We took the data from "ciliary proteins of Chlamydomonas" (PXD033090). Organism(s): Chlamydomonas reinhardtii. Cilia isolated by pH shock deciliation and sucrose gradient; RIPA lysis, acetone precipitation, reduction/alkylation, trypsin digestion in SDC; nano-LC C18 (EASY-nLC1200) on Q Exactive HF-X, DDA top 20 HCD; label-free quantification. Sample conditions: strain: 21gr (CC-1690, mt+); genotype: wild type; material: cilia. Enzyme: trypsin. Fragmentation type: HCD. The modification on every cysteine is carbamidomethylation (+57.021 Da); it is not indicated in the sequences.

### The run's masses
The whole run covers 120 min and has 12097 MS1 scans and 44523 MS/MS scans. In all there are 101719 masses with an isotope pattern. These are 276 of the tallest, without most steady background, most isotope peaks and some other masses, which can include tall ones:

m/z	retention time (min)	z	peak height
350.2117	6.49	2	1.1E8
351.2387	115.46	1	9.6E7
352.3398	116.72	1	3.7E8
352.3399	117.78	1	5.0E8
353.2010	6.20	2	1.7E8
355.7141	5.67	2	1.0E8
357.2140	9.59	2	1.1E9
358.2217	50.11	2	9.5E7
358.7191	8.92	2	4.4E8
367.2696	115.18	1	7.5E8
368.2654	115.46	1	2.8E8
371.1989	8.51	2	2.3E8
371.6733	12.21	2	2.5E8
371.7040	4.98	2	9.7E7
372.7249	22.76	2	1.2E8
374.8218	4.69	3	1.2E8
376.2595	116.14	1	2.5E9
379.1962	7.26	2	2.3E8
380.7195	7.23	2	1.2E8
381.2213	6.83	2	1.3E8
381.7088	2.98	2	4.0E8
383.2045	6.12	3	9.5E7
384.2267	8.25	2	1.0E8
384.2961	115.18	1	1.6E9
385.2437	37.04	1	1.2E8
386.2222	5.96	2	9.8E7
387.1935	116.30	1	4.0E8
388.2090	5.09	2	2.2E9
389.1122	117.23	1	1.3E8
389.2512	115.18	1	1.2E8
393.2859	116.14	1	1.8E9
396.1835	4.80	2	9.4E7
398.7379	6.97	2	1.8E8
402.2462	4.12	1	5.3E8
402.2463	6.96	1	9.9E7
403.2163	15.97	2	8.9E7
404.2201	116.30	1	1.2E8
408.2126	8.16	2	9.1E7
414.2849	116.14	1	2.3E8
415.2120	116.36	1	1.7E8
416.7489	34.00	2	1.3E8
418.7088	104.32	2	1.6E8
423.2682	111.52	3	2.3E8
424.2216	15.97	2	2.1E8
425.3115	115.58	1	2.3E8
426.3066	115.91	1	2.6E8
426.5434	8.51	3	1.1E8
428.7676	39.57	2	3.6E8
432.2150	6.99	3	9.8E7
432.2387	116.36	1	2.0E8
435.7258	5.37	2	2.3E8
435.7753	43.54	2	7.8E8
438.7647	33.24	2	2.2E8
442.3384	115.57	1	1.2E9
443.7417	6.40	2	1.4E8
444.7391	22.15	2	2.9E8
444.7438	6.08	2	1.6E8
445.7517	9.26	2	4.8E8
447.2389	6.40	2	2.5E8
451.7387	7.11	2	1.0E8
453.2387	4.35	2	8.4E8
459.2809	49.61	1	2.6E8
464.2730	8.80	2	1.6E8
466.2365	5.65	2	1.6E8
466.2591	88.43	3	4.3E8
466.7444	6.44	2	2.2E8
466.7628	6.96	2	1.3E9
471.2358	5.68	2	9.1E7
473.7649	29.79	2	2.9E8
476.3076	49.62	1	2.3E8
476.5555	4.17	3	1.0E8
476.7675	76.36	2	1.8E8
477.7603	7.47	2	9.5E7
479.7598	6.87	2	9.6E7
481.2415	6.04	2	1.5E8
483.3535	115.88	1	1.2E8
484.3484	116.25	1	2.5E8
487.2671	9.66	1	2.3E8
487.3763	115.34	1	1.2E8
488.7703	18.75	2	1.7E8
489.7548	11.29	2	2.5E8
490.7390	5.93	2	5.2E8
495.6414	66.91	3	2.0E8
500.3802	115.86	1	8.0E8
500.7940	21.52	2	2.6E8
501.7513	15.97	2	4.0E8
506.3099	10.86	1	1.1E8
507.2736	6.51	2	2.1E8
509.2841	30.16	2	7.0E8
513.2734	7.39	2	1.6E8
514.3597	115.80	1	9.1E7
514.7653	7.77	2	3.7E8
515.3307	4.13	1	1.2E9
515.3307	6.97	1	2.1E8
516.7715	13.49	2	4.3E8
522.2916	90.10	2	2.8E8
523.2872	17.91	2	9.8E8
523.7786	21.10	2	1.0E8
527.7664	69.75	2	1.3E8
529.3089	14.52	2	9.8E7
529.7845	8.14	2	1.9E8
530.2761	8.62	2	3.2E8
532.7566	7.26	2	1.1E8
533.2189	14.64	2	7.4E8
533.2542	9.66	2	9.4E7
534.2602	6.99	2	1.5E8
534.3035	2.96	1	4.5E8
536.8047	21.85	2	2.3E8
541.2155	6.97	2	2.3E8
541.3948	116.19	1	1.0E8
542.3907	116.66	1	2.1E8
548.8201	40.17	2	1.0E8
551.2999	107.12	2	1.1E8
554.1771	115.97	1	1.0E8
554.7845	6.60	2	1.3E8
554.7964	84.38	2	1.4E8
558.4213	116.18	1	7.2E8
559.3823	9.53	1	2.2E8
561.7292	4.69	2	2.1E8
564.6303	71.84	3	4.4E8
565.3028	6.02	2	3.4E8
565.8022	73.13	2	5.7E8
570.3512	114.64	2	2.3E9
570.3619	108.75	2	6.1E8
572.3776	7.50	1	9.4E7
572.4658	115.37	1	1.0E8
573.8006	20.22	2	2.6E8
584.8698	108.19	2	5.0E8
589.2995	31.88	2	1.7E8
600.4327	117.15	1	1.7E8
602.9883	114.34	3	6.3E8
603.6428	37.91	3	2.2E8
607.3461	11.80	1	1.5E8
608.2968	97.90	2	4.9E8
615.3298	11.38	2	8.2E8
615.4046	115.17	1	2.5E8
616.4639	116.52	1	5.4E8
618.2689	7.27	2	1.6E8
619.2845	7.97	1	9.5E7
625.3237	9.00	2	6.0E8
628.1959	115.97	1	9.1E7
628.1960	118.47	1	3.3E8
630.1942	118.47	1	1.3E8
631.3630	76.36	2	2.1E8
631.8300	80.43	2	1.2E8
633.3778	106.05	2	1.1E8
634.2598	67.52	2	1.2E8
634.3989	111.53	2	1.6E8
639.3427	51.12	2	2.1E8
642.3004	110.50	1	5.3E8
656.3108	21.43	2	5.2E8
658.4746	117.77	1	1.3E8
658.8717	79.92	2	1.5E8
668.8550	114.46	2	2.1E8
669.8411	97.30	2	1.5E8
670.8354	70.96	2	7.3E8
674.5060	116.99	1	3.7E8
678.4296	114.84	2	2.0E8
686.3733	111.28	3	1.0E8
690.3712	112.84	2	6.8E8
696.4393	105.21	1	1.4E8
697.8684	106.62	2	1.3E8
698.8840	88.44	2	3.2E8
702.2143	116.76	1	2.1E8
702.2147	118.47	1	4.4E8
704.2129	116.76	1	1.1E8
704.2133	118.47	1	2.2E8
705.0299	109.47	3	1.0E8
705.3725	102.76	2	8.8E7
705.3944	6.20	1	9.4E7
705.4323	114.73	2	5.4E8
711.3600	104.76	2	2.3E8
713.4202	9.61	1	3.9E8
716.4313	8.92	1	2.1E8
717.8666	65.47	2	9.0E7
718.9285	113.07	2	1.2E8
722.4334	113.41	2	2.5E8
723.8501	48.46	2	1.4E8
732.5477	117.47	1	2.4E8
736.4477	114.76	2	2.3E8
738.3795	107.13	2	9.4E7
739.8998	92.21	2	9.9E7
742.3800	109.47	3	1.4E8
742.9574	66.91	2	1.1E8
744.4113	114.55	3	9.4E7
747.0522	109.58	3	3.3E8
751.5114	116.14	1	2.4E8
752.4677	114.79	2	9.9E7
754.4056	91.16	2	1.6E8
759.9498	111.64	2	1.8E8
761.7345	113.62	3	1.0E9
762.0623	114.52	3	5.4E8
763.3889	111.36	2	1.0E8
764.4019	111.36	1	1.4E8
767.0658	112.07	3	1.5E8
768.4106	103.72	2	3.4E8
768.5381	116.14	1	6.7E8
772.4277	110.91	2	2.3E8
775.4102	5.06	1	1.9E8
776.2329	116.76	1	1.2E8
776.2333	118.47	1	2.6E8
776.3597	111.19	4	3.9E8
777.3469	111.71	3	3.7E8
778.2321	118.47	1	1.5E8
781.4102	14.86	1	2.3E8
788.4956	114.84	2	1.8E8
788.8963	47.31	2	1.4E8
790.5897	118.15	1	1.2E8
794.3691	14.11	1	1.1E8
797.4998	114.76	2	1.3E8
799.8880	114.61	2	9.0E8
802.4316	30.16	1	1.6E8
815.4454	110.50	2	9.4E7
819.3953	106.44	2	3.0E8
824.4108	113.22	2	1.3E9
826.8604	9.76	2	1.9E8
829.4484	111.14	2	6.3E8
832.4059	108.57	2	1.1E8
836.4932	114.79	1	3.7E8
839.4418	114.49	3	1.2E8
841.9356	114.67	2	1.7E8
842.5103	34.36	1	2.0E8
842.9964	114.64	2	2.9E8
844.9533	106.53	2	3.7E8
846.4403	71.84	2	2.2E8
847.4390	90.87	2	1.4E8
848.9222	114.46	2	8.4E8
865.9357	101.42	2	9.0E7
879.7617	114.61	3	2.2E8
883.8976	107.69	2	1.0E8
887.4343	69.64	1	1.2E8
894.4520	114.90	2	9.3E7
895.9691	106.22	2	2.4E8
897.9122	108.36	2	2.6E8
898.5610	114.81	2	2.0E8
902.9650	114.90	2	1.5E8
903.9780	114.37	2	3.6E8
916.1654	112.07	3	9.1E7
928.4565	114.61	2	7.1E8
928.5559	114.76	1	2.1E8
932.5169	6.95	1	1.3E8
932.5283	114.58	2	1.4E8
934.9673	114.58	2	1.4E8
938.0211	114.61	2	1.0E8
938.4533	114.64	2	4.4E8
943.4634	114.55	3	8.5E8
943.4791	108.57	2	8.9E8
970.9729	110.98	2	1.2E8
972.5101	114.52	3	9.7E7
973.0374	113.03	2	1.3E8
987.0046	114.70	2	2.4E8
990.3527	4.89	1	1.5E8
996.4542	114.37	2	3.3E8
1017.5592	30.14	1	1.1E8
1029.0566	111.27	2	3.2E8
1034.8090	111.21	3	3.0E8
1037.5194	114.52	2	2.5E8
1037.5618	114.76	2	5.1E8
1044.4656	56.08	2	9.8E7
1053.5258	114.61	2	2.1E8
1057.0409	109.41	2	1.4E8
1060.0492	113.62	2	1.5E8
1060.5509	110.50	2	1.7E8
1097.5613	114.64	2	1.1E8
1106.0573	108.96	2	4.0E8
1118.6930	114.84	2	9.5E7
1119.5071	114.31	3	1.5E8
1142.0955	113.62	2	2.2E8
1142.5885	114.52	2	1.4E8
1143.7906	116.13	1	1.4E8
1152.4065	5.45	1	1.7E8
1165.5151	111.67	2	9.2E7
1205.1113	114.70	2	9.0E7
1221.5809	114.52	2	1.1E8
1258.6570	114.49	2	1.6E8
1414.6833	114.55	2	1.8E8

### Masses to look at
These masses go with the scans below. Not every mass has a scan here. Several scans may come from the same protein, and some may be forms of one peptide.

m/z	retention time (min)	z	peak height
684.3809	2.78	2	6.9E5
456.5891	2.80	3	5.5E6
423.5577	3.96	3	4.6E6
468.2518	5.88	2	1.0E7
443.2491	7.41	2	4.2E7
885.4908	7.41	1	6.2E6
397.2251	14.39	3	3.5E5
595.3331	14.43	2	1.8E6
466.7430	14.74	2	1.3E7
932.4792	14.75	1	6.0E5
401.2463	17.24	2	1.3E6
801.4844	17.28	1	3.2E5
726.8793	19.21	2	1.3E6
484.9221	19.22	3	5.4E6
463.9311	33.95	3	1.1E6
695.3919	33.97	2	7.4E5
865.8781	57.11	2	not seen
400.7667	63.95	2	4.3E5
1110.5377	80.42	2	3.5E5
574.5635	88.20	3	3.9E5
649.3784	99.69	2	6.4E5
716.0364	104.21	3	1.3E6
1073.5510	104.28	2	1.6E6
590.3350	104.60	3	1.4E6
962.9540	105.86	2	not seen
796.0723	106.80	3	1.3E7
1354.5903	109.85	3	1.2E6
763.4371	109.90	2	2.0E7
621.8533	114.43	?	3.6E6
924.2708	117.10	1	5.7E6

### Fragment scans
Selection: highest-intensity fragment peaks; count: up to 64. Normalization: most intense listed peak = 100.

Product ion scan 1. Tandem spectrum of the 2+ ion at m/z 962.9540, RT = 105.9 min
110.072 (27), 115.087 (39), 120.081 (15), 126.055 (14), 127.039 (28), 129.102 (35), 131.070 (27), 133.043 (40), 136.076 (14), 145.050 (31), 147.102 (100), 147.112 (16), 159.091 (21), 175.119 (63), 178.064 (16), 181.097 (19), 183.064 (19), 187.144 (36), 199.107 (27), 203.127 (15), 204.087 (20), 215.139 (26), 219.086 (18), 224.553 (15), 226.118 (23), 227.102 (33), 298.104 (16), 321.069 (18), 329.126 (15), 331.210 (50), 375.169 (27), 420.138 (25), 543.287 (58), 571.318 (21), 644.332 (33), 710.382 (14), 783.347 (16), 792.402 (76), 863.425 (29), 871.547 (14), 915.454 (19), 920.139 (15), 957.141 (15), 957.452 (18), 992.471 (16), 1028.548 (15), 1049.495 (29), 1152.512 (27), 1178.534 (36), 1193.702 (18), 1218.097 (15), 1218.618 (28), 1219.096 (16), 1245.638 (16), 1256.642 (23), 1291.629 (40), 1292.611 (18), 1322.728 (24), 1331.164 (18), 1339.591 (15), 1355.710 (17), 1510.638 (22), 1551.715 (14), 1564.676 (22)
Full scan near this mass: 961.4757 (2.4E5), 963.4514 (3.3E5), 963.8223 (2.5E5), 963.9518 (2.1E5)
Marked peaks: y1 +R 175.12; y3 +GV 331.21; y5 +PD 543.29; y6 +T 644.33; y9 +NYQ 1049.50; y10 +E 1178.53; y11 +L 1291.63; b2 +TL 215.14; b3 +C 375.17; a2 187.14; internal-CCV 420.14; C(cam) immonium 133.04; Y immonium 136.08
Matches:
  TLCCVLENYQTPDGVR [99%]
Source protein: serine--tRNA ligase (CHLRE_03g189400v5, A8IRT6)

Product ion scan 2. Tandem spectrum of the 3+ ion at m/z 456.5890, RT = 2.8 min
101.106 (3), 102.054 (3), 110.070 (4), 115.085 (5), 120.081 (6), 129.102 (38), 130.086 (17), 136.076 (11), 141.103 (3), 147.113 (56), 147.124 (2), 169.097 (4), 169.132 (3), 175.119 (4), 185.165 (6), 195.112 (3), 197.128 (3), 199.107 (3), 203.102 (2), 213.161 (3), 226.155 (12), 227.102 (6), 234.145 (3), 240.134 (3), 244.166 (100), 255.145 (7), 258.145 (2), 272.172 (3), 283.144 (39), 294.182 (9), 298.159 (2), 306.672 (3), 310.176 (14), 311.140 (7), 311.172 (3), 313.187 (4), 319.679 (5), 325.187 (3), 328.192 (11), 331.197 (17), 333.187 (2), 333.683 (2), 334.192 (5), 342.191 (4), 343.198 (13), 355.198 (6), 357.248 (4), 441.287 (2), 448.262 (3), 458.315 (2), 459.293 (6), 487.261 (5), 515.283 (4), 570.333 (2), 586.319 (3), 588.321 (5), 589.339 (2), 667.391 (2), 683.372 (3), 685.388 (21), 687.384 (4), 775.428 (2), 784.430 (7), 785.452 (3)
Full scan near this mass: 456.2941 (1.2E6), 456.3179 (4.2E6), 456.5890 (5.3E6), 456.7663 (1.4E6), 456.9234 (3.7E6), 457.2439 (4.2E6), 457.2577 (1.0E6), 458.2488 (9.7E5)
Marked peaks: y1 +K 147.11; y2 +S 234.15; y3 +P 331.20; y4 +K 459.29; y6 +PE 685.39; y6^2 343.20; b2^2 +KK 129.10; b4 +EE 515.28; b4^2 258.15; b5^2 +P 306.67; b6 +A 683.37; b6^2 342.19; y1-NH3 130.09; y3-H2O 313.19; y4-H2O 441.29; y6-H2O^2 334.19; b5-NH3^2 298.16; b6-H2O^2 333.19; a1 101.11; internal-PEK 355.20; E immonium 102.05
Matches:
  KKEEPAPEKPSK [99%]
Source protein: TRAF3-interacting protein 1 (CHLRE_11g467739v5, A8JBY2)

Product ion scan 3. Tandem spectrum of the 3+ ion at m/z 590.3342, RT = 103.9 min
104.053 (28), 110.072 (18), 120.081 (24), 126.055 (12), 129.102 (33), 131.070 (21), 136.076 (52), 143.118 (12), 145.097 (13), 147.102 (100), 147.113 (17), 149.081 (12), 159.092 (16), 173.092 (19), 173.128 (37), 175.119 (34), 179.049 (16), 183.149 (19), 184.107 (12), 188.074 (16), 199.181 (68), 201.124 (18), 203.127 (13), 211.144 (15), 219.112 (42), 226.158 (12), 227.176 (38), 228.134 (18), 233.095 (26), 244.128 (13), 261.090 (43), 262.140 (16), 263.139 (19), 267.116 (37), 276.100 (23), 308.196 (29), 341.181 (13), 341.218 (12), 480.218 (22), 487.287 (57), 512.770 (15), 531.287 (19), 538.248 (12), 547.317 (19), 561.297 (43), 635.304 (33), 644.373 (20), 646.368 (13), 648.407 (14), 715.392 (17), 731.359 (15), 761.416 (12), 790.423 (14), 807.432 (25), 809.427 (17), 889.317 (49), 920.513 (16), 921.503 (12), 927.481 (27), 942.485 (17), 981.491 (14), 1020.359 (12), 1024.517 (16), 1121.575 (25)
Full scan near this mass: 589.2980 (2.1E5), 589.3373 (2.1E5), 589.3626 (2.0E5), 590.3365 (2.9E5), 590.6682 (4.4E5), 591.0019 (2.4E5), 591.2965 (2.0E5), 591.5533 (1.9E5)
Marked peaks: y1 +K 147.11; y2 +D 262.14; y4 +PK 487.29; y6 +ED 731.36; y8 +PV 927.48; y9^2 +P 512.77; y10 +P 1121.58; y10^2 561.30; b2 +LL 227.18; b3 +N 341.22; b6 +PPL 648.41; y1-H2O 129.10; y2-H2O 244.13; a2 199.18; internal-PPL 308.20; internal-DPK 341.18; internal-PPVED 538.25; internal-PPPVED 635.30
Matches:
  LLNPPLPPPVEDPKDK [99%]
Source protein: Central apparatus associated protein C1a-18 (CHLRE_17g729850v5, Q45QX6)

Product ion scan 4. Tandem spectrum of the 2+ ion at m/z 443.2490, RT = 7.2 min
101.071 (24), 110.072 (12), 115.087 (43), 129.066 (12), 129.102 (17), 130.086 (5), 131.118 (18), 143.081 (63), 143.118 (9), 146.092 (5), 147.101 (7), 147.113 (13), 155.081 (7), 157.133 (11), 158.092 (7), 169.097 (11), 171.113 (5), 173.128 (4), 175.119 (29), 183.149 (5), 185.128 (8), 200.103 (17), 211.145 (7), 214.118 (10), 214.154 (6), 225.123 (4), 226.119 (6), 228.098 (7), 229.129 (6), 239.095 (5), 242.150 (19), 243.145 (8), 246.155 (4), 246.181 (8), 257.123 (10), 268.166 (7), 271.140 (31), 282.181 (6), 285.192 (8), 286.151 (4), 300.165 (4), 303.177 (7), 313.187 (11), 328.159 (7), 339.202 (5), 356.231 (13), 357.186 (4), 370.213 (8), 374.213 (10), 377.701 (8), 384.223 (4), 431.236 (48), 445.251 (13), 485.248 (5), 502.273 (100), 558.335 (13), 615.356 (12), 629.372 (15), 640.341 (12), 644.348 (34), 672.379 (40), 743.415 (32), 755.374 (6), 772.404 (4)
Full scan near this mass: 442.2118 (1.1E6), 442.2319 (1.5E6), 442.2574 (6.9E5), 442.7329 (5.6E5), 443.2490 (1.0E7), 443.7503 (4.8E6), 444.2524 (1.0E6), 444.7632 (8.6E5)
Marked peaks: y1 +R 175.12; y2 +A 246.16; y3 +G 303.18; y4 +A 374.21; y5 +G 431.24; y6 +A 502.27; y7 +I 615.36; y8 +G 672.38; y9 +A 743.42; b2 +AA 143.08; b3 +A 214.12; b4 +G 271.14; b5 +I 384.22; b9 640.34; y1-NH3 158.09; y2-NH3 229.13; y3-NH3 286.15; y4-NH3 357.19; y6-NH3 485.25; a2 115.09; a4 243.15; a5 356.23; internal-AG-CO 101.07; internal-AG 129.07; internal-GI-CO 143.12; internal-IA-CO 157.13; internal-GI 171.11; internal-IA 185.13; internal-AAG 200.10; internal-AGI 242.15; internal-AGAG 257.12; internal-AAGI 313.19
Matches:
  AAAGIAGAGAR [90%]

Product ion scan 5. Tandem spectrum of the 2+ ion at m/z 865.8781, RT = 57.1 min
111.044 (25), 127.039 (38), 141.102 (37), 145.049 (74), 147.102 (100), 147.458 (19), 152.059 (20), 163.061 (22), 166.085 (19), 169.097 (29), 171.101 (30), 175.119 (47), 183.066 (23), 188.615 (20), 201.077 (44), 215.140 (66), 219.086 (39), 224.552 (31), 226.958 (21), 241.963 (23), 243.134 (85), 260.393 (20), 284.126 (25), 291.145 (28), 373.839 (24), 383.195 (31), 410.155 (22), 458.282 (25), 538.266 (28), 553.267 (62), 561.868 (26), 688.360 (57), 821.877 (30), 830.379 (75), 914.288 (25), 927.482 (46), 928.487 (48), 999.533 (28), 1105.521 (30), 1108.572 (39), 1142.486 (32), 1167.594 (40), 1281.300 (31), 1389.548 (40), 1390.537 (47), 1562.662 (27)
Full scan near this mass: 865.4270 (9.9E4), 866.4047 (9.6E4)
Marked peaks: y1 +R 175.12; y4 +YQS 553.27; y9 1142.49; y11 +SC 1389.55; b2 +EL 243.13; a2 215.14
Matches:
  ELVSCSNCLDYQSR [90%]
Source protein: serine--tRNA ligase (CHLRE_03g189400v5, A8IRT6)

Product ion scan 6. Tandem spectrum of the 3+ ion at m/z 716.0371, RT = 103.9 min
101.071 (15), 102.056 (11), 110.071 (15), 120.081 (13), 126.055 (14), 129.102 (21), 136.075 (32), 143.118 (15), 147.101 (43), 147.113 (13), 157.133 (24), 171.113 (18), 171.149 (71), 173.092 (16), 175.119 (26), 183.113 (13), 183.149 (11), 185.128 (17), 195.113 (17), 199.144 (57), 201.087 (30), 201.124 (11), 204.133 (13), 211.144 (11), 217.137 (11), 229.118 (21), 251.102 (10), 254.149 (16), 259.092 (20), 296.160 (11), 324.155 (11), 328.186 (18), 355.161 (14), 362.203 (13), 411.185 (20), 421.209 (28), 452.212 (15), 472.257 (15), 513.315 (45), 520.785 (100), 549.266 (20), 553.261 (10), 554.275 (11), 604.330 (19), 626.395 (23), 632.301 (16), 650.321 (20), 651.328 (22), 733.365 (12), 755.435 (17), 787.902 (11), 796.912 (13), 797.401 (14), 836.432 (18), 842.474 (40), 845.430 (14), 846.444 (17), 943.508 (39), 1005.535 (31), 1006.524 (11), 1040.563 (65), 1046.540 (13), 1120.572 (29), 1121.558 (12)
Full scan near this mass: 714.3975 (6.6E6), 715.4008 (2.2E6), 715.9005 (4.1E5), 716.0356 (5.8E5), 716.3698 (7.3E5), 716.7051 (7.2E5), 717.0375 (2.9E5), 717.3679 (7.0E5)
Marked peaks: y1 +K 147.11; y2 +G 204.13; y4 +GT 362.20; y6 +LE 604.33; y7 +E 733.37; y8 +L 846.44; y9 +P 943.51; y9^2 472.26; y10 +P 1040.56; y10^2 520.79; y15^2 796.91; y16^2 +P 845.43; b2 +VV 199.14; b3 +E 328.19; b5 +EP 554.28; b6 +P 651.33; y1-H2O 129.10; y4-NH3^2 173.09; y15-H2O^2 787.90; y16-H2O^2 836.43; a2 171.15; internal-TPP 296.16; internal-EPP 324.16; internal-PEQ 355.16; internal-EPPP 421.21; internal-PPEQ 452.21; internal-PPPEQ 549.27; internal-PPEQT 553.26; Q immonium 101.07; E immonium 102.06
Matches:
  VVEEPPPEQTPPLELEGTGK [99%]
Source protein: Central apparatus associated protein C1a-18 (CHLRE_17g729850v5, Q45QX6)

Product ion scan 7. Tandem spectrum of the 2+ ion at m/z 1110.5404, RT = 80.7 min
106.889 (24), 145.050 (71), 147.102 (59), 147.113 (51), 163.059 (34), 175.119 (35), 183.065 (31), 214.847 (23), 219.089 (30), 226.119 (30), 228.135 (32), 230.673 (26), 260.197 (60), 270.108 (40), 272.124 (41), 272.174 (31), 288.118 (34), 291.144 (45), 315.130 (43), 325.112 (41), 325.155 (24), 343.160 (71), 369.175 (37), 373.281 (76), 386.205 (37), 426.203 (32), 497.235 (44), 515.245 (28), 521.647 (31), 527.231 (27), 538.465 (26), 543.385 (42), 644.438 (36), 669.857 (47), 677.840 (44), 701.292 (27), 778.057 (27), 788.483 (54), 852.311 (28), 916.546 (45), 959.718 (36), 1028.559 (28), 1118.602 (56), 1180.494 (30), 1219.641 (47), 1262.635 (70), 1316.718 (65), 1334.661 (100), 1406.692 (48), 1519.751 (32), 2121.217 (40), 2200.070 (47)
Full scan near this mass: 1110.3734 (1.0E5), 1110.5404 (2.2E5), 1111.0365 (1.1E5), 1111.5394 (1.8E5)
Marked peaks: y1 +K 147.11; y2 +L 260.20; y3 +I 373.28; y5 +GI 543.39; y6 +T 644.44; y8 +GS 788.48; y9 +Q 916.55; y11 +SD 1118.60; y12 +T 1219.64; y13 +D 1334.66; y15 +NA 1519.75; b3 +AGV 228.14; b4 +D 343.16; b6 +AT 515.25; b4-H2O 325.16; b6-H2O 497.24; internal-DAT-H2O 270.11; internal-GVD 272.12; internal-DAT 288.12
Matches:
  AGVDATADNADTSDQGSTGIILK [99%]
Source protein: TRAF3-interacting protein 1 (CHLRE_11g467739v5, A8JBY2)

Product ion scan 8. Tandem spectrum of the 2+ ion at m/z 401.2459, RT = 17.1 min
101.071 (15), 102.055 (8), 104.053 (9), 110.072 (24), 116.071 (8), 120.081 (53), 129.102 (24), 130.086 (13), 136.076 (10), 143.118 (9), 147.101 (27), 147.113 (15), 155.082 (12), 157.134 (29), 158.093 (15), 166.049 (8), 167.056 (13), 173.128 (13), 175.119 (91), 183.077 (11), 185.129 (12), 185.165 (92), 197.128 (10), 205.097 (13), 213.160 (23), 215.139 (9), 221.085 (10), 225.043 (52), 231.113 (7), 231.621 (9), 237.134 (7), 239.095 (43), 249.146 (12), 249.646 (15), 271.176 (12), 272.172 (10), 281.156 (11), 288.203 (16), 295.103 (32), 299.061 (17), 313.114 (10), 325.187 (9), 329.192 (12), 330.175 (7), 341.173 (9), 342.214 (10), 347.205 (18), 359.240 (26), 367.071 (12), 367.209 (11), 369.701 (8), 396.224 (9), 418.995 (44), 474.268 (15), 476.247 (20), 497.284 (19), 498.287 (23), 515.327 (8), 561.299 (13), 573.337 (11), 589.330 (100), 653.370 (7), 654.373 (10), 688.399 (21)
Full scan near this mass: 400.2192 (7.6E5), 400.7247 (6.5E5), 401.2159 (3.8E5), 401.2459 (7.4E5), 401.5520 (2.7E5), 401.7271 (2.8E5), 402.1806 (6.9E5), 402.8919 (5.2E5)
Marked peaks: y1 +R 175.12; y3 +TA 347.21; y4 +E 476.25; y5 +L 589.33; y6 +V 688.40; b2 +IV 213.16; y1-NH3 158.09; y3-H2O 329.19; y3-NH3 330.18; a2 185.17; E immonium 102.06
Matches:
  IVLETAR [95%]
Source protein: H(+)-transporting two-sector ATPase (CHLRE_10g461050v5, A8I164)

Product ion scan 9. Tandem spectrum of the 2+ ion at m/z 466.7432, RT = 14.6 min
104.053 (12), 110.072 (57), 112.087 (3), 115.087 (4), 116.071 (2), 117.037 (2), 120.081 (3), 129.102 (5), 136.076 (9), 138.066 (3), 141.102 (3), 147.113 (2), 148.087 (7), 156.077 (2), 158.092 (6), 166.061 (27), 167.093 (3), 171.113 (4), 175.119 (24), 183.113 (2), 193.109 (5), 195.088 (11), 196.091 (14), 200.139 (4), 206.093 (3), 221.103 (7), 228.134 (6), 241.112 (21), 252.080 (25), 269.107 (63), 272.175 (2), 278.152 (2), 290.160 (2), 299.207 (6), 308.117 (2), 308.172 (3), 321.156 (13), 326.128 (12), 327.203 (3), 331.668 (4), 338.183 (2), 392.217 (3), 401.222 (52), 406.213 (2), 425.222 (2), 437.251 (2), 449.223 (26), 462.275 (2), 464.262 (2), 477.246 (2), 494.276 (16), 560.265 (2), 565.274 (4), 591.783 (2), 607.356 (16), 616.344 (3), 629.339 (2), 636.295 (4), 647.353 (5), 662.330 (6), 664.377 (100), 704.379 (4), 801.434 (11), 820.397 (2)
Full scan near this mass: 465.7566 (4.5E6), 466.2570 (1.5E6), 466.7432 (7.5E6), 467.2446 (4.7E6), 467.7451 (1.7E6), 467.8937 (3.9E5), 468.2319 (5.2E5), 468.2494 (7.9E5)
Marked peaks: y1 +R 175.12; y2 +Y 338.18; y3 +V 437.25; y4 +G 494.28; y5 +L 607.36; y6 +G 664.38; y7 +H 801.43; y7^2 401.22; b2 +MH 269.11; b3 +G 326.13; y1-NH3 158.09; y2-NH3 321.16; y4-NH3 477.25; y6-NH3 647.35; b3-H2O 308.12; a2 241.11; internal-HG-CO 167.09; internal-GL 171.11; internal-HG 195.09; internal-GLG 228.13; internal-HGL 308.17; internal-GLGV 327.20; M immonium 104.05; H immonium 110.07; R-NH3 immonium 112.09; Y immonium 136.08
Matches:
  MHGLGVYR [99%]
Source protein: Central apparatus associated protein C1a-18 (CHLRE_17g729850v5, Q45QX6)

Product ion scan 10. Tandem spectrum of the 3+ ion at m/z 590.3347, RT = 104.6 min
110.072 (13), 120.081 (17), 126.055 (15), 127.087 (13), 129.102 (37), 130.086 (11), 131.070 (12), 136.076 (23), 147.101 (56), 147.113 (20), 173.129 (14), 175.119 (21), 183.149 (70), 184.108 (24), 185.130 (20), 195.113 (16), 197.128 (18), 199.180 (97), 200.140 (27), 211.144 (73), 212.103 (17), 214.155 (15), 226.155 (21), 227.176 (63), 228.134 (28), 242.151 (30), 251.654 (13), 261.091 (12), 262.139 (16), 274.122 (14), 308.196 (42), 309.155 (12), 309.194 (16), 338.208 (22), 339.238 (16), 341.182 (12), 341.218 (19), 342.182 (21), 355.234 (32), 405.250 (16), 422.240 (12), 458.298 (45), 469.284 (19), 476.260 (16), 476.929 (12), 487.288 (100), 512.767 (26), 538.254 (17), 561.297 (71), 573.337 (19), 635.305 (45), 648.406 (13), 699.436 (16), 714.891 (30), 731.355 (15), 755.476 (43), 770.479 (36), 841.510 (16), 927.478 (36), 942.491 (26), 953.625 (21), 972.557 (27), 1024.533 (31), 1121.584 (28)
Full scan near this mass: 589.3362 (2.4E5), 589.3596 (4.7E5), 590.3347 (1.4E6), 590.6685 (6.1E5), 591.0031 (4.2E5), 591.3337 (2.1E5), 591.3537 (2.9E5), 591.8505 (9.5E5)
Same precursor as scan 3. Shared peaks include that scan's y1, y2, y4, y6, y8, y9^2, y10 and y10^2.
Marked peaks: y1 +K 147.11; y2 +D 262.14; y4 +PK 487.29; y6 +ED 731.36; y8 +PV 927.48; y9 +P 1024.53; y9^2 512.77; y10 +P 1121.58; y10^2 561.30; y13^2 +PPL 714.89; y13^3 476.93; b2 +LL 227.18; b3 +N 341.22; b6 +PPL 648.41; y1-H2O 129.10; y1-NH3 130.09; a2 199.18; internal-PPL 308.20; internal-NPP 309.16; internal-DPK 341.18; internal-PPLP 405.25; internal-LNPP 422.24; internal-PPVED 538.25; internal-PPPVED 635.31
Matches:
  LLNPPLPPPVEDPKDK [99%]
Source protein: Central apparatus associated protein C1a-18 (CHLRE_17g729850v5, Q45QX6)

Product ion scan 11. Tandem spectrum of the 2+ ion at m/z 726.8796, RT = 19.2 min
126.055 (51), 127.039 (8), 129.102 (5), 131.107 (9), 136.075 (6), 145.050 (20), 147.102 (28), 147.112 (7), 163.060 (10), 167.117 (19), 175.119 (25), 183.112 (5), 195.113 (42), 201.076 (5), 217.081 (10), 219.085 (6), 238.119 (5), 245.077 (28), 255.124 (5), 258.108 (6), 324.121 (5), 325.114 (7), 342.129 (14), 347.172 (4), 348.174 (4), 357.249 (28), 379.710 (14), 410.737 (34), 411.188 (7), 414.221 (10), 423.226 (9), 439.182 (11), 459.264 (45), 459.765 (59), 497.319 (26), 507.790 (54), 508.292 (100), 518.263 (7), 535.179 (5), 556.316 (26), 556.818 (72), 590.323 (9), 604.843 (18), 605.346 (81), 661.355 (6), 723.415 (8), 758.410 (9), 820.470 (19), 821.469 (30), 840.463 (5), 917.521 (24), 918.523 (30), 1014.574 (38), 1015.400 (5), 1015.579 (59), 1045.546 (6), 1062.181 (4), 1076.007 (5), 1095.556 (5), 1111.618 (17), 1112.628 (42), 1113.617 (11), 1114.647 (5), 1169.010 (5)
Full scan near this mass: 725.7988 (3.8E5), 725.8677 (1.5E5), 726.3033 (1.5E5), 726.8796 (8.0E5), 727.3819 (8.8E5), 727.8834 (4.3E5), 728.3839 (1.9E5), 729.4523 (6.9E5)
Marked peaks: y1 +R 175.12; y4 +PPK 497.32; y6 +PE 723.42; y7 +P 820.47; y7^2 410.74; y8 +P 917.52; y8^2 459.26; y9 +P 1014.57; y9^2 507.79; y10 +P 1111.62; y10^2 556.32; y11^2 +P 604.84; b2 +DE 245.08; b3 +P 342.13; b4 +P 439.18; b3-H2O 324.12; a2 217.08; a4 411.19; internal-PPPPE 518.26
Matches:
  DEPPPPPPEPPKR [99%]
Source protein: Central apparatus associated protein C1a-18 (CHLRE_17g729850v5, Q45QX6)

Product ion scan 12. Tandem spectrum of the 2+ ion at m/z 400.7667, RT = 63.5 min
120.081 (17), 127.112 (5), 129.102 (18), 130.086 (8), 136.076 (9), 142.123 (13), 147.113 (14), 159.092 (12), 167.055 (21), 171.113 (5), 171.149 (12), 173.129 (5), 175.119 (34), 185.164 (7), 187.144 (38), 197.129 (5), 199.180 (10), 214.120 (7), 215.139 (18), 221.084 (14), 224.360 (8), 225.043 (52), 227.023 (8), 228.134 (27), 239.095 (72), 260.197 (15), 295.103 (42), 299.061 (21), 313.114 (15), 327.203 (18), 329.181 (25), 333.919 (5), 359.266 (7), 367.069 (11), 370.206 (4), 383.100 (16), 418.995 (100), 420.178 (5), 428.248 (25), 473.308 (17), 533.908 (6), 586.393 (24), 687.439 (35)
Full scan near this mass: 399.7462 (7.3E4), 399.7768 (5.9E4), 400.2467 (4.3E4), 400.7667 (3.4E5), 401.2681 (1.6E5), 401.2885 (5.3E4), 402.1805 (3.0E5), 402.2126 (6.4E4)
Marked peaks: y1 +K 147.11; y2 +I 260.20; y3 +V 359.27; y4 +N 473.31; y5 +L 586.39; y6 +T 687.44; b2 +IT 215.14; y1-H2O 129.10; y1-NH3 130.09; b2-H2O 197.13; a2 187.14; internal-LNV 327.20; internal-TLN 329.18; internal-TLNV 428.25
Matches:
  ITLNVIK [99%]
Source protein: H(+)-transporting two-sector ATPase (CHLRE_10g461050v5, A8I164)

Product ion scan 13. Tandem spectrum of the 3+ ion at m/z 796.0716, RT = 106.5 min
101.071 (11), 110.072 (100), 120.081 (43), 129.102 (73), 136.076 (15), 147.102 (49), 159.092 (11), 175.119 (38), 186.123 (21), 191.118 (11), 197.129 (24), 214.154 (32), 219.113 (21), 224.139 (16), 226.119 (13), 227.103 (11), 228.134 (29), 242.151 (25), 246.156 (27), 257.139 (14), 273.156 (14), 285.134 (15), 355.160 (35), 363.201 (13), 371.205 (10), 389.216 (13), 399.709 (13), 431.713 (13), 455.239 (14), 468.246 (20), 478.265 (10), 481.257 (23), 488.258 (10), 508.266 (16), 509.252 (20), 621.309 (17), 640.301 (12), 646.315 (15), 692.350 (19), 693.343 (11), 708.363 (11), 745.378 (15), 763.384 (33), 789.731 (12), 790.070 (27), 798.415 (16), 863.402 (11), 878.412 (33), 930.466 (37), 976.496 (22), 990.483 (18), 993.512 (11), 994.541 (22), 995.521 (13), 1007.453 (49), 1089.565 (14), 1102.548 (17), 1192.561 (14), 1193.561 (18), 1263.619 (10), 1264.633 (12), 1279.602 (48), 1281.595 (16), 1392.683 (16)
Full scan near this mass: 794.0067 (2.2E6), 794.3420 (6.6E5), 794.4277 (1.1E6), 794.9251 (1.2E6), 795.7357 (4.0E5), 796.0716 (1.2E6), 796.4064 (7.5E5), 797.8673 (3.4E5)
Marked peaks: none
Matches: unknown

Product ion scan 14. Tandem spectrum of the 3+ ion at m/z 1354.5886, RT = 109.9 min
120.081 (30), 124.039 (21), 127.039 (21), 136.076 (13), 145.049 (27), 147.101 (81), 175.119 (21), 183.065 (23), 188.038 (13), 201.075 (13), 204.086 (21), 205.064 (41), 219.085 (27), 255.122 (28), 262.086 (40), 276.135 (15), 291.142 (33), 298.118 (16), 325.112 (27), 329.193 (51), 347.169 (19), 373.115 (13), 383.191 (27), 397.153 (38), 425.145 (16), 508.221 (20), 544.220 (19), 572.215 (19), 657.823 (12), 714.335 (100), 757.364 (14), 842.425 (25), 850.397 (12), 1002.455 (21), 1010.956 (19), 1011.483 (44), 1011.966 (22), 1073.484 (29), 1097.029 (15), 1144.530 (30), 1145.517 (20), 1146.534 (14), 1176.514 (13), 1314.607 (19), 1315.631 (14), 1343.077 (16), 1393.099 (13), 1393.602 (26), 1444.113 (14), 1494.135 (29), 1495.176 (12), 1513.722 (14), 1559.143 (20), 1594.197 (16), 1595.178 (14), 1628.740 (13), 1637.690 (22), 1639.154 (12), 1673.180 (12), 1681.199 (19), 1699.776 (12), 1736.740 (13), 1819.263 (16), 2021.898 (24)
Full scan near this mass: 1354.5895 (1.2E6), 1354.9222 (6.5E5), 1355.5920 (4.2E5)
Marked peaks: none
Matches: unidentified

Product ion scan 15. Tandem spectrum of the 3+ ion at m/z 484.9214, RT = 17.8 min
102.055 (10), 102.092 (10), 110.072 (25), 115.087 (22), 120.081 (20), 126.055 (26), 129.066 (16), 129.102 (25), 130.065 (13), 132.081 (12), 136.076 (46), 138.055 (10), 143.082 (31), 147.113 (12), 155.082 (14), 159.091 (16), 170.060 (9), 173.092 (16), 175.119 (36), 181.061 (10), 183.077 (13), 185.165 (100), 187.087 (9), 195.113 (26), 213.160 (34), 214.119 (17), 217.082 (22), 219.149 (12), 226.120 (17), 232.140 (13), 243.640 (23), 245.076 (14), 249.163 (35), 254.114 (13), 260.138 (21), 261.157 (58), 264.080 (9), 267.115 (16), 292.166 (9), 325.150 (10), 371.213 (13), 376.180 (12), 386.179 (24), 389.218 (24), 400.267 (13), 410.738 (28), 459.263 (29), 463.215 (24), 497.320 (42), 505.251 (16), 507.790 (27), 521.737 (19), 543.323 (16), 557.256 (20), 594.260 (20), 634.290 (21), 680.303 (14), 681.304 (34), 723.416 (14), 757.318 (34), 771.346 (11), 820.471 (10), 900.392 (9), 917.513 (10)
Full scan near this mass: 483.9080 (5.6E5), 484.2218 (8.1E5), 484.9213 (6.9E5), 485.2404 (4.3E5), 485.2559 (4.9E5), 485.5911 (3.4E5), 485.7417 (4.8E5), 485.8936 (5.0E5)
Same neutral mass as scan 11, at another charge. Shared peaks include that scan's y1, y4, y6, y7, y7^2, y8, y8^2 and y9^2.
Marked peaks: y1 +R 175.12; y3 +PK 400.27; y4 +P 497.32; y4^2 249.16; y6 +PE 723.42; y7 +P 820.47; y7^2 410.74; y8 +P 917.51; y8^2 459.26; y9^2 +P 507.79; y10^3 +P 371.21; b2 +DE 245.08; a2 217.08; internal-PPP 292.17; internal-PPPP 389.22; E immonium 102.06
Matches:
  DEPPPPPPEPPKR [99%]
Source protein: Central apparatus associated protein C1a-18 (CHLRE_17g729850v5, Q45QX6)

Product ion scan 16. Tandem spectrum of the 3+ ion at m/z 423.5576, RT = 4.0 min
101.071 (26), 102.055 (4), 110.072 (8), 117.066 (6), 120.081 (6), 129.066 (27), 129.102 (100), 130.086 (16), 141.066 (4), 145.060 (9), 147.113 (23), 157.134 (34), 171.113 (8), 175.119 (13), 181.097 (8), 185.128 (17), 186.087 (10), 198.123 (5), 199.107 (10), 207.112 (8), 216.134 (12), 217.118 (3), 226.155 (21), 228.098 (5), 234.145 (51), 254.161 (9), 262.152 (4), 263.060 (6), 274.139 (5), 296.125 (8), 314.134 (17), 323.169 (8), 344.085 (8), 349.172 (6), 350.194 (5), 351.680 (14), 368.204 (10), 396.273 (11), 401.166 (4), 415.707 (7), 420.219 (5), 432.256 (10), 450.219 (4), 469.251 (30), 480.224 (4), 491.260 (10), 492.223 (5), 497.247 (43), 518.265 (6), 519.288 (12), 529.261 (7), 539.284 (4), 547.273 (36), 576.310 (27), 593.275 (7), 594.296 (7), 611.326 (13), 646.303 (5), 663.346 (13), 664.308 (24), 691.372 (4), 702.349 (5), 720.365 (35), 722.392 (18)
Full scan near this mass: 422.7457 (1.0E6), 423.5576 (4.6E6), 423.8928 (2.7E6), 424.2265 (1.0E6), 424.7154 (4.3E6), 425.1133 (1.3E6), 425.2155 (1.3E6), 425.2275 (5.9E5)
Marked peaks: y1 +K 147.11; y2 +S 234.15; y3 +D 349.17; y4 +T 450.22; y5 +P 547.27; y5^2 274.14; b2 +RP 254.16; b3 +N 368.20; b4 +E 497.25; b5 +P 594.30; b6 +K 722.39; b9^2 +PTD 518.27; y1-H2O 129.10; y1-NH3 130.09; y2-H2O 216.13; y2-NH3 217.12; y5-H2O 529.26; b3-H2O 350.19; b4-NH3 480.22; a4 469.25; internal-PTD-H2O 296.13; internal-PTD 314.13; internal-PTDS 401.17; internal-PKPTD 539.28; internal-PNEPKP 663.35; E immonium 102.06
Matches:
  RPNEPKPTDSK [99%]
Source protein: TRAF3-interacting protein 1 (CHLRE_11g467739v5, A8JBY2)

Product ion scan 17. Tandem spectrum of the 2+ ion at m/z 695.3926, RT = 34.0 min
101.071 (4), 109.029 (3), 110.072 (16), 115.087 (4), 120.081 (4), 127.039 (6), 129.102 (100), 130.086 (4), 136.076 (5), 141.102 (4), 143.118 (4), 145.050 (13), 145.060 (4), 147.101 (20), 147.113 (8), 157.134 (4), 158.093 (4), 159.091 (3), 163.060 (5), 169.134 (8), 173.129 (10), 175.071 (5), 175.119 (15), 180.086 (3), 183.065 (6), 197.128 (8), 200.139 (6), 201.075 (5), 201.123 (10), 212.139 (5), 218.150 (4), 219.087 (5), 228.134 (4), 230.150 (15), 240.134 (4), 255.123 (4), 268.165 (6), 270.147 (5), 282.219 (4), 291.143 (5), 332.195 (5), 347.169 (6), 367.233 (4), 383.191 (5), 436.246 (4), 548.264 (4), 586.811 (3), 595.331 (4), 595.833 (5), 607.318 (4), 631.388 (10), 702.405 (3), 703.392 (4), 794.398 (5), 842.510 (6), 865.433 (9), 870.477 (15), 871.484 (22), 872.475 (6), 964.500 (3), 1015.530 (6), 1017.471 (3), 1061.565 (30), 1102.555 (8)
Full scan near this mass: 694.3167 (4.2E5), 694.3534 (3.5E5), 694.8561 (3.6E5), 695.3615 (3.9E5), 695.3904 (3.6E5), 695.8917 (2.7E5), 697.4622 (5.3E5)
Marked peaks: y1 +K 147.11; y2 +A 218.15; y3 +N 332.20; y5 +TD 548.26; y7 +VF 794.40; y8 +A 865.43; y9 +V 964.50; y10 +P 1061.57; y11^2 +K 595.33; b2 +VT 201.12; b8 842.51; b11^2 +TDN 586.81; y1-H2O 129.10; y1-NH3 130.09; y2-H2O 200.14; a2 173.13; internal-PVA 268.17; internal-PVAV 367.23; F immonium 120.08; y11^2+i 595.83
Matches:
  VTKPVAVFTDNAK [99%]
Source protein: TRAF3-interacting protein 1 (CHLRE_11g467739v5, A8JBY2)

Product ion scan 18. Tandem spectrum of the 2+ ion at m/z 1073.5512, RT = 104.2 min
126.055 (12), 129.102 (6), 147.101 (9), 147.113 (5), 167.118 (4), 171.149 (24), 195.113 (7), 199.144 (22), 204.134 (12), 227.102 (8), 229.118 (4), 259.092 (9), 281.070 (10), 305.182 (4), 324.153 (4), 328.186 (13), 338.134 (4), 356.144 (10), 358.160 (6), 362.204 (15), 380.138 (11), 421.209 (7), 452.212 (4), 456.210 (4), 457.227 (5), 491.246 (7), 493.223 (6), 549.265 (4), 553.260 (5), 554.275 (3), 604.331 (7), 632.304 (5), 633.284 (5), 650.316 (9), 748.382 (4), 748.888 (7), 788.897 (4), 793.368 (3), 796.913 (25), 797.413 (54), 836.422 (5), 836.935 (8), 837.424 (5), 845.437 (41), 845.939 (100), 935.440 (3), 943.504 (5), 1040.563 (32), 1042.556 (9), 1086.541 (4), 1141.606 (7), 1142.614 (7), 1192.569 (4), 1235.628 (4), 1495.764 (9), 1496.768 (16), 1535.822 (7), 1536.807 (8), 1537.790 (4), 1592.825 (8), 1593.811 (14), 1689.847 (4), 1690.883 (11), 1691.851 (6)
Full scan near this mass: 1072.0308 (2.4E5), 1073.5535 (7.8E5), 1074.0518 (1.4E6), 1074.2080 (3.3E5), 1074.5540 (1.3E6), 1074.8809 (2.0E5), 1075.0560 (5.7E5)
Same neutral mass as scan 6, at another charge and at about the same time. Recurring here: scan 6's y1, y2, y4, y6, y9, y10, y15^2 and y16^2.
Marked peaks: y1 +K 147.11; y2 +G 204.13; y3 +T 305.18; y4 +G 362.20; y5 +E 491.25; y6 +L 604.33; y9 +PLE 943.50; y10 +P 1040.56; y11 +T 1141.61; y14 +PEQ 1495.76; y15 +P 1592.83; y15^2 796.91; y16 +P 1689.85; y16^2 845.44; b2 +VV 199.14; b3 +E 328.19; b4 +E 457.23; b5 +P 554.28; b7 +PP 748.38; y1-H2O 129.10; y16-H2O^2 836.42; y16-NH3^2 836.94; a2 171.15; internal-EPP 324.15; internal-EEP-H2O 338.13; internal-EEP 356.14; internal-VEE 358.16; internal-EPPP 421.21; internal-PPEQ 452.21; internal-PEQT 456.21; internal-PPPEQ 549.27; internal-PPEQT 553.26; internal-PPPEQT 650.32; y11+i 1142.61; y14+i 1496.77
Matches:
  VVEEPPPEQTPPLELEGTGK [99%]
Source protein: Central apparatus associated protein C1a-18 (CHLRE_17g729850v5, Q45QX6)

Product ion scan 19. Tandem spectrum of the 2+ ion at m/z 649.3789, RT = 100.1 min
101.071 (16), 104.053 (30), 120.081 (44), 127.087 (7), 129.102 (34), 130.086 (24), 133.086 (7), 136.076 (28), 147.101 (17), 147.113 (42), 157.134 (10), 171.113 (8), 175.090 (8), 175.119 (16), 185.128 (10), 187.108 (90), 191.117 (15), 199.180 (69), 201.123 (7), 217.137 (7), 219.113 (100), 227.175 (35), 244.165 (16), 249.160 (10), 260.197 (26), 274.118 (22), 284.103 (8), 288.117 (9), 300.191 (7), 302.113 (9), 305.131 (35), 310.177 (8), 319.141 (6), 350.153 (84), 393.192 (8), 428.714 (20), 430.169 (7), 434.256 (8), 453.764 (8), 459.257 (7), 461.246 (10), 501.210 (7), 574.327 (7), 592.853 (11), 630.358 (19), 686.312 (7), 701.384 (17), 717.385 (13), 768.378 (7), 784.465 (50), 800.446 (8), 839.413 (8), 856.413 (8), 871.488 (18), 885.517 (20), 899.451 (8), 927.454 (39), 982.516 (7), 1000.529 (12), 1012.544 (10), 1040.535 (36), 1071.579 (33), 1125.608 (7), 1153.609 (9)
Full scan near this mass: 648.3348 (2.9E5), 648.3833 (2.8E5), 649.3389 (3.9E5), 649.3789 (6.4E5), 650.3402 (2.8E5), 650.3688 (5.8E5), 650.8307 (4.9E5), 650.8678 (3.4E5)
Marked peaks: y1 +R 175.12; y4 +TGQ 461.25; y5 +L 574.33; y7 +PL 784.47; y8 +T 885.52; y9 +D 1000.53; y10 +A 1071.58; b2 +LL 227.18; y8-H2O^2 434.26; a2 199.18; internal-ADT 288.12; Q immonium 101.07
Matches:
  LLADTPLLTGQR [99%]
Source protein: H(+)-transporting two-sector ATPase (CHLRE_10g461050v5, A8I164)

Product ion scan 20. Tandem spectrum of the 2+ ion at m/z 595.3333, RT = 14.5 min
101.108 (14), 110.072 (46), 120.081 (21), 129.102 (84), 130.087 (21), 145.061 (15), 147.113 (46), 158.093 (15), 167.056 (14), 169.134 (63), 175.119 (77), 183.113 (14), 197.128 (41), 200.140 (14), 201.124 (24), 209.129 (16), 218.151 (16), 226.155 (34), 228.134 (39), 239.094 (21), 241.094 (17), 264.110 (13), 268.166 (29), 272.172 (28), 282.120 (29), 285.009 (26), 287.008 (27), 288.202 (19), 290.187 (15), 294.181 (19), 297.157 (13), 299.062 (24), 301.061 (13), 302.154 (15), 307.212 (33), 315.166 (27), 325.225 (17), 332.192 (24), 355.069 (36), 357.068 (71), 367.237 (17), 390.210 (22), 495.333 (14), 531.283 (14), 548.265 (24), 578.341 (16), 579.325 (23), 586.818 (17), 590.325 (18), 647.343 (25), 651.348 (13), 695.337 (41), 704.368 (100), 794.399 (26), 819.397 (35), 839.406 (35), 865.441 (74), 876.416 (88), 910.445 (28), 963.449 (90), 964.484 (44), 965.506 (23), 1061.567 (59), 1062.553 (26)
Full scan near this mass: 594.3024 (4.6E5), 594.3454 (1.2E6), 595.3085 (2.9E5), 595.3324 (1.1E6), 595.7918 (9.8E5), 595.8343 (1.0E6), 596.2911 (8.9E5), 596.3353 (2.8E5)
Relative to scan 17, this peptide measures about 200.12 Da lighter. The peaks in common include scan 17's y1, y2, y3, y5, y7, y8 and y10.
Marked peaks: y1 +K 147.11; y2 +A 218.15; y3 +N 332.19; y5 +TD 548.27; y6 +F 695.34; y7 +V 794.40; y8 +A 865.44; y10 +PV 1061.57; y10^2 531.28; b2 +KP 226.16; b3 +V 325.23; b5 +AV 495.33; y1-H2O 129.10; y1-NH3 130.09; y2-H2O 200.14; y2-NH3 201.12; y3-NH3 315.17; b2-NH3 209.13; b3-H2O 307.21; a1 101.11; prec-NH3^2 586.82; internal-PVA 268.17; internal-PVAV 367.24; F immonium 120.08
Matches:
  KPVAVFTDNAK [99%]
Source protein: TRAF3-interacting protein 1 (CHLRE_11g467739v5, A8JBY2)

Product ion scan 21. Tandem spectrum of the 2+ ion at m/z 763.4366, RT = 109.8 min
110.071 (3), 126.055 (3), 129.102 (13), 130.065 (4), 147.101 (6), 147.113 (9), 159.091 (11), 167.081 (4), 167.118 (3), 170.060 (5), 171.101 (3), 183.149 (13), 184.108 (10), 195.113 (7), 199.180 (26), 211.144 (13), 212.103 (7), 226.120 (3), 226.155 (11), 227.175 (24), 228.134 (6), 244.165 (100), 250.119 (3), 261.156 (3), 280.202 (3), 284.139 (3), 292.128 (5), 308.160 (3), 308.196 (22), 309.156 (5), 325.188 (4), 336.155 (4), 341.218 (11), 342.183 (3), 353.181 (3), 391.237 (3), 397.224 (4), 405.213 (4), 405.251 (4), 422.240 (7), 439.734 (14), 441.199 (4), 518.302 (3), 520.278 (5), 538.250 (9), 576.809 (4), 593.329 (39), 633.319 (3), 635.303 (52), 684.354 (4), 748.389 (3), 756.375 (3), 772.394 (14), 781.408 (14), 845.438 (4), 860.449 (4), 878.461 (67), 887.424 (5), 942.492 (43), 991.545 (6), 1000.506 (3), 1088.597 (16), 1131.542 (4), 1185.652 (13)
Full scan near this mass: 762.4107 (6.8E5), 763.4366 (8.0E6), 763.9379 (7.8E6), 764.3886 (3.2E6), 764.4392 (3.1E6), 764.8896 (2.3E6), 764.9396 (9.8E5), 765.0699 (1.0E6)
Relative to scan 3, this peptide measures about 243.12 Da lighter. The peaks in common include scan 3's b2, b3 and y1. Moved by the same mass, divided by the ion's charge: that scan's y4 to 244.17 (y2 here), y8 to 684.35 (y6 here), y10 to 878.46 (y8 here), y10^2 to 439.73 (y8^2 here).
Marked peaks: y1 +K 147.11; y2 +P 244.17; y6 684.35; y7 +P 781.41; y8 +P 878.46; y8^2 439.73; y9 +L 991.55; y10 +P 1088.60; y11 +P 1185.65; y11^2 593.33; b2 +LL 227.18; b3 +N 341.22; y1-H2O 129.10; y2-H2O 226.16; y8-H2O 860.45; b5-NH3 518.30; a2 199.18; internal-PP-CO 167.12; internal-PL-CO 183.15; internal-NP-CO 184.11; internal-PP 195.11; internal-PL 211.14; internal-NP 212.10; internal-LN 228.13; internal-PPL 308.20; internal-NPP 309.16; internal-LNP 325.19; internal-PPLP 405.25; internal-LNPP 422.24; internal-PVED 441.20; internal-PPPVE 520.28; internal-PPVED 538.25; internal-PPPVED 635.30
Matches:
  LLNPPLPPPVEDPK [99%]
Source protein: Central apparatus associated protein C1a-18 (CHLRE_17g729850v5, Q45QX6)

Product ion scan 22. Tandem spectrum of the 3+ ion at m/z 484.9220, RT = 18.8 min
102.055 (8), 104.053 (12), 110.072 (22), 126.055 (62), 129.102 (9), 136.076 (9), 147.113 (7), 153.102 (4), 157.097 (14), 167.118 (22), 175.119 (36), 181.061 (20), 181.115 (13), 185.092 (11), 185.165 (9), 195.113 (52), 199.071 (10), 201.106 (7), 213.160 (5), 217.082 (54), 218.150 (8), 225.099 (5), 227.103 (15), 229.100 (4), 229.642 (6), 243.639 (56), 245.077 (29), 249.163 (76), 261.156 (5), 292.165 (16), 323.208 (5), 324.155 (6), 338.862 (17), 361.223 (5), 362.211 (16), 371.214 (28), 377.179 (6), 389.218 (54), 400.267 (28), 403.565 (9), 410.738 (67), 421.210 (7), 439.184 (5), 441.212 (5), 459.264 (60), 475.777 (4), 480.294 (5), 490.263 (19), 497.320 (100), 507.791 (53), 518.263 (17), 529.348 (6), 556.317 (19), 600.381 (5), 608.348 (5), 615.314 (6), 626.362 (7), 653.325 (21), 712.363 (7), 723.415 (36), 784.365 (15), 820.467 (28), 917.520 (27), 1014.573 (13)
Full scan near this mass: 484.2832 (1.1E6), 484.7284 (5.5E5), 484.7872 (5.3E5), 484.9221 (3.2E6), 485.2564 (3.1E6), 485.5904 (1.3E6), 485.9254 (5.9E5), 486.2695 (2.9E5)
Same neutral mass as scan 11, at another charge and at about the same time. Recurring here: that scan's y6, y7, y7^2, y8, y8^2, y9, y9^2 and y10^2.
Marked peaks: y1 +R 175.12; y3 +PK 400.27; y4 +P 497.32; y4^2 249.16; y5 +E 626.36; y6 +P 723.42; y6^2 362.21; y7 +P 820.47; y7^2 410.74; y8 +P 917.52; y8^2 459.26; y9 +P 1014.57; y9^2 507.79; y10^2 +P 556.32; y10^3 371.21; y11^3 +P 403.57; b2 +DE 245.08; b4 +PP 439.18; y4-NH3 480.29; y5-H2O 608.35; a2 217.08; internal-PP-CO 167.12; internal-PP 195.11; internal-EP 227.10; internal-PPP 292.17; internal-PPK 323.21; internal-EPP 324.16; internal-PPPP 389.22; internal-EPPP 421.21; internal-PPPPE 518.26; internal-PPPPPE 615.31; E immonium 102.06
Matches:
  DEPPPPPPEPPKR [99%]
Source protein: Central apparatus associated protein C1a-18 (CHLRE_17g729850v5, Q45QX6)

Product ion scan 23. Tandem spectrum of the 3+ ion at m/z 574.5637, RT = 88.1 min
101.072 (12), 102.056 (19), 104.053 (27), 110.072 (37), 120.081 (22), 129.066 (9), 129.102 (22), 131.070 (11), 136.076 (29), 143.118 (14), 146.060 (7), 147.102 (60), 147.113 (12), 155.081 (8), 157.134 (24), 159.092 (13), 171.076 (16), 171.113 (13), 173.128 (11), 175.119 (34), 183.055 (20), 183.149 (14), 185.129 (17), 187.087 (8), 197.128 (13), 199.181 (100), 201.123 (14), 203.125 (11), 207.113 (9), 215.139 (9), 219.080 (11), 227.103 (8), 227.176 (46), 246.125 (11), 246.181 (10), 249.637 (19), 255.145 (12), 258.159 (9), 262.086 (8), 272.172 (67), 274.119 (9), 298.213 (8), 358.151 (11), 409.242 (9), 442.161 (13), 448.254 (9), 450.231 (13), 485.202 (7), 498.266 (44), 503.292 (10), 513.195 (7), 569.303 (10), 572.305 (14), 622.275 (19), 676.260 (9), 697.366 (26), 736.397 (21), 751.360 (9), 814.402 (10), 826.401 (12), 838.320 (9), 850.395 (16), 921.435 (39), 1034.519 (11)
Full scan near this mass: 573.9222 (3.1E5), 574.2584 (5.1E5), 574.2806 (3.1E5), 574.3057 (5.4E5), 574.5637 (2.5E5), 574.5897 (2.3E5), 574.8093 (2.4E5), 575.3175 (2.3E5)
Marked peaks: y1 +R 175.12; y4 +STS 450.23; y6 +GD 622.28; b7 838.32; a2 219.08; M immonium 104.05; H immonium 110.07; F immonium 120.08; Y immonium 136.08
Matches:
  DMGYHFSMMGDSTSR [90%]
Source protein: H(+)-transporting two-sector ATPase (CHLRE_10g461050v5, A8I164)
Likely interfering peptide: SWTCMEVEGAAPEPR (3+, m/z 573.92): y2 272.17; b2 274.12; y4 498.27; y5 569.30; y7 697.37; y8 826.40

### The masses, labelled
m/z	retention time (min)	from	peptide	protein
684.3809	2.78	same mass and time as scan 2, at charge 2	KKEEPAPEKPSK	TRAF3-interacting protein 1 (A8JBY2)
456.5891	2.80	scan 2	KKEEPAPEKPSK	TRAF3-interacting protein 1 (A8JBY2)
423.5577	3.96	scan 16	RPNEPKPTDSK	TRAF3-interacting protein 1 (A8JBY2)
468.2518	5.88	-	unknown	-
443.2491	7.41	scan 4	AAAGIAGAGAR	-
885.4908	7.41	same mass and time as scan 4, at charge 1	AAAGIAGAGAR	-
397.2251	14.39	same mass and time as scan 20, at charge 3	KPVAVFTDNAK	TRAF3-interacting protein 1 (A8JBY2)
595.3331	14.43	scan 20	KPVAVFTDNAK	TRAF3-interacting protein 1 (A8JBY2)
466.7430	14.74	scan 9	MHGLGVYR	Central apparatus associated protein C1a-18 (Q45QX6)
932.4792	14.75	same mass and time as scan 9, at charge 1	MHGLGVYR	Central apparatus associated protein C1a-18 (Q45QX6)
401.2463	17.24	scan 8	IVLETAR	H(+)-transporting two-sector ATPase (A8I164)
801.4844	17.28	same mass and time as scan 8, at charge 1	IVLETAR	H(+)-transporting two-sector ATPase (A8I164)
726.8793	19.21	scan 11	DEPPPPPPEPPKR	Central apparatus associated protein C1a-18 (Q45QX6)
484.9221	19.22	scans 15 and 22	DEPPPPPPEPPKR	Central apparatus associated protein C1a-18 (Q45QX6)
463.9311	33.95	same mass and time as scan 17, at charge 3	VTKPVAVFTDNAK	TRAF3-interacting protein 1 (A8JBY2)
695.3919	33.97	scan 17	VTKPVAVFTDNAK	TRAF3-interacting protein 1 (A8JBY2)
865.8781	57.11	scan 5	ELVSCSNCLDYQSR	serine--tRNA ligase (A8IRT6)
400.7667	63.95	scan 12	ITLNVIK	H(+)-transporting two-sector ATPase (A8I164)
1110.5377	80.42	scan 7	AGVDATADNADTSDQGSTGIILK	TRAF3-interacting protein 1 (A8JBY2)
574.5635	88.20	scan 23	DMGYHFSMMGDSTSR	H(+)-transporting two-sector ATPase (A8I164)
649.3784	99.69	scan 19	LLADTPLLTGQR	H(+)-transporting two-sector ATPase (A8I164)
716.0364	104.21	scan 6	VVEEPPPEQTPPLELEGTGK	Central apparatus associated protein C1a-18 (Q45QX6)
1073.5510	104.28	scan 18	VVEEPPPEQTPPLELEGTGK	Central apparatus associated protein C1a-18 (Q45QX6)
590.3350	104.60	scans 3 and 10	LLNPPLPPPVEDPKDK	Central apparatus associated protein C1a-18 (Q45QX6)
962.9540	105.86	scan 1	TLCCVLENYQTPDGVR	serine--tRNA ligase (A8IRT6)
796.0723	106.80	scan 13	unknown	-
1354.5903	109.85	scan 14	unknown	-
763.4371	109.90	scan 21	LLNPPLPPPVEDPK	Central apparatus associated protein C1a-18 (Q45QX6)
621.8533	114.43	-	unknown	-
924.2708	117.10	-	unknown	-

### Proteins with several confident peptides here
- Scans 1 and 5: 2 peptides of serine--tRNA ligase (CHLRE_03g189400v5, A8IRT6). These scans cover residues 361-374 and 408-423 of its 472 residues.
- Scans 2, 7, 16, 17 and 20: 5 peptides of TRAF3-interacting protein 1 (CHLRE_11g467739v5, A8JBY2). These scans cover residues 205-216, 295-318 and 362-384 of its 510 residues.
- Scans 3, 6, 9, 10, 11, 15, 18, 21 and 22: 5 peptides of Central apparatus associated protein C1a-18 (CHLRE_17g729850v5, Q45QX6). These scans cover residues 5-24, 39-54, 61-73 and 143-150 of its 173 residues.
- Scans 8, 12, 19 and 23: 4 peptides of H(+)-transporting two-sector ATPase (CHLRE_10g461050v5, A8I164). These scans cover residues 214-225, 333-347, 501-507 and 562-568 of its 616 residues.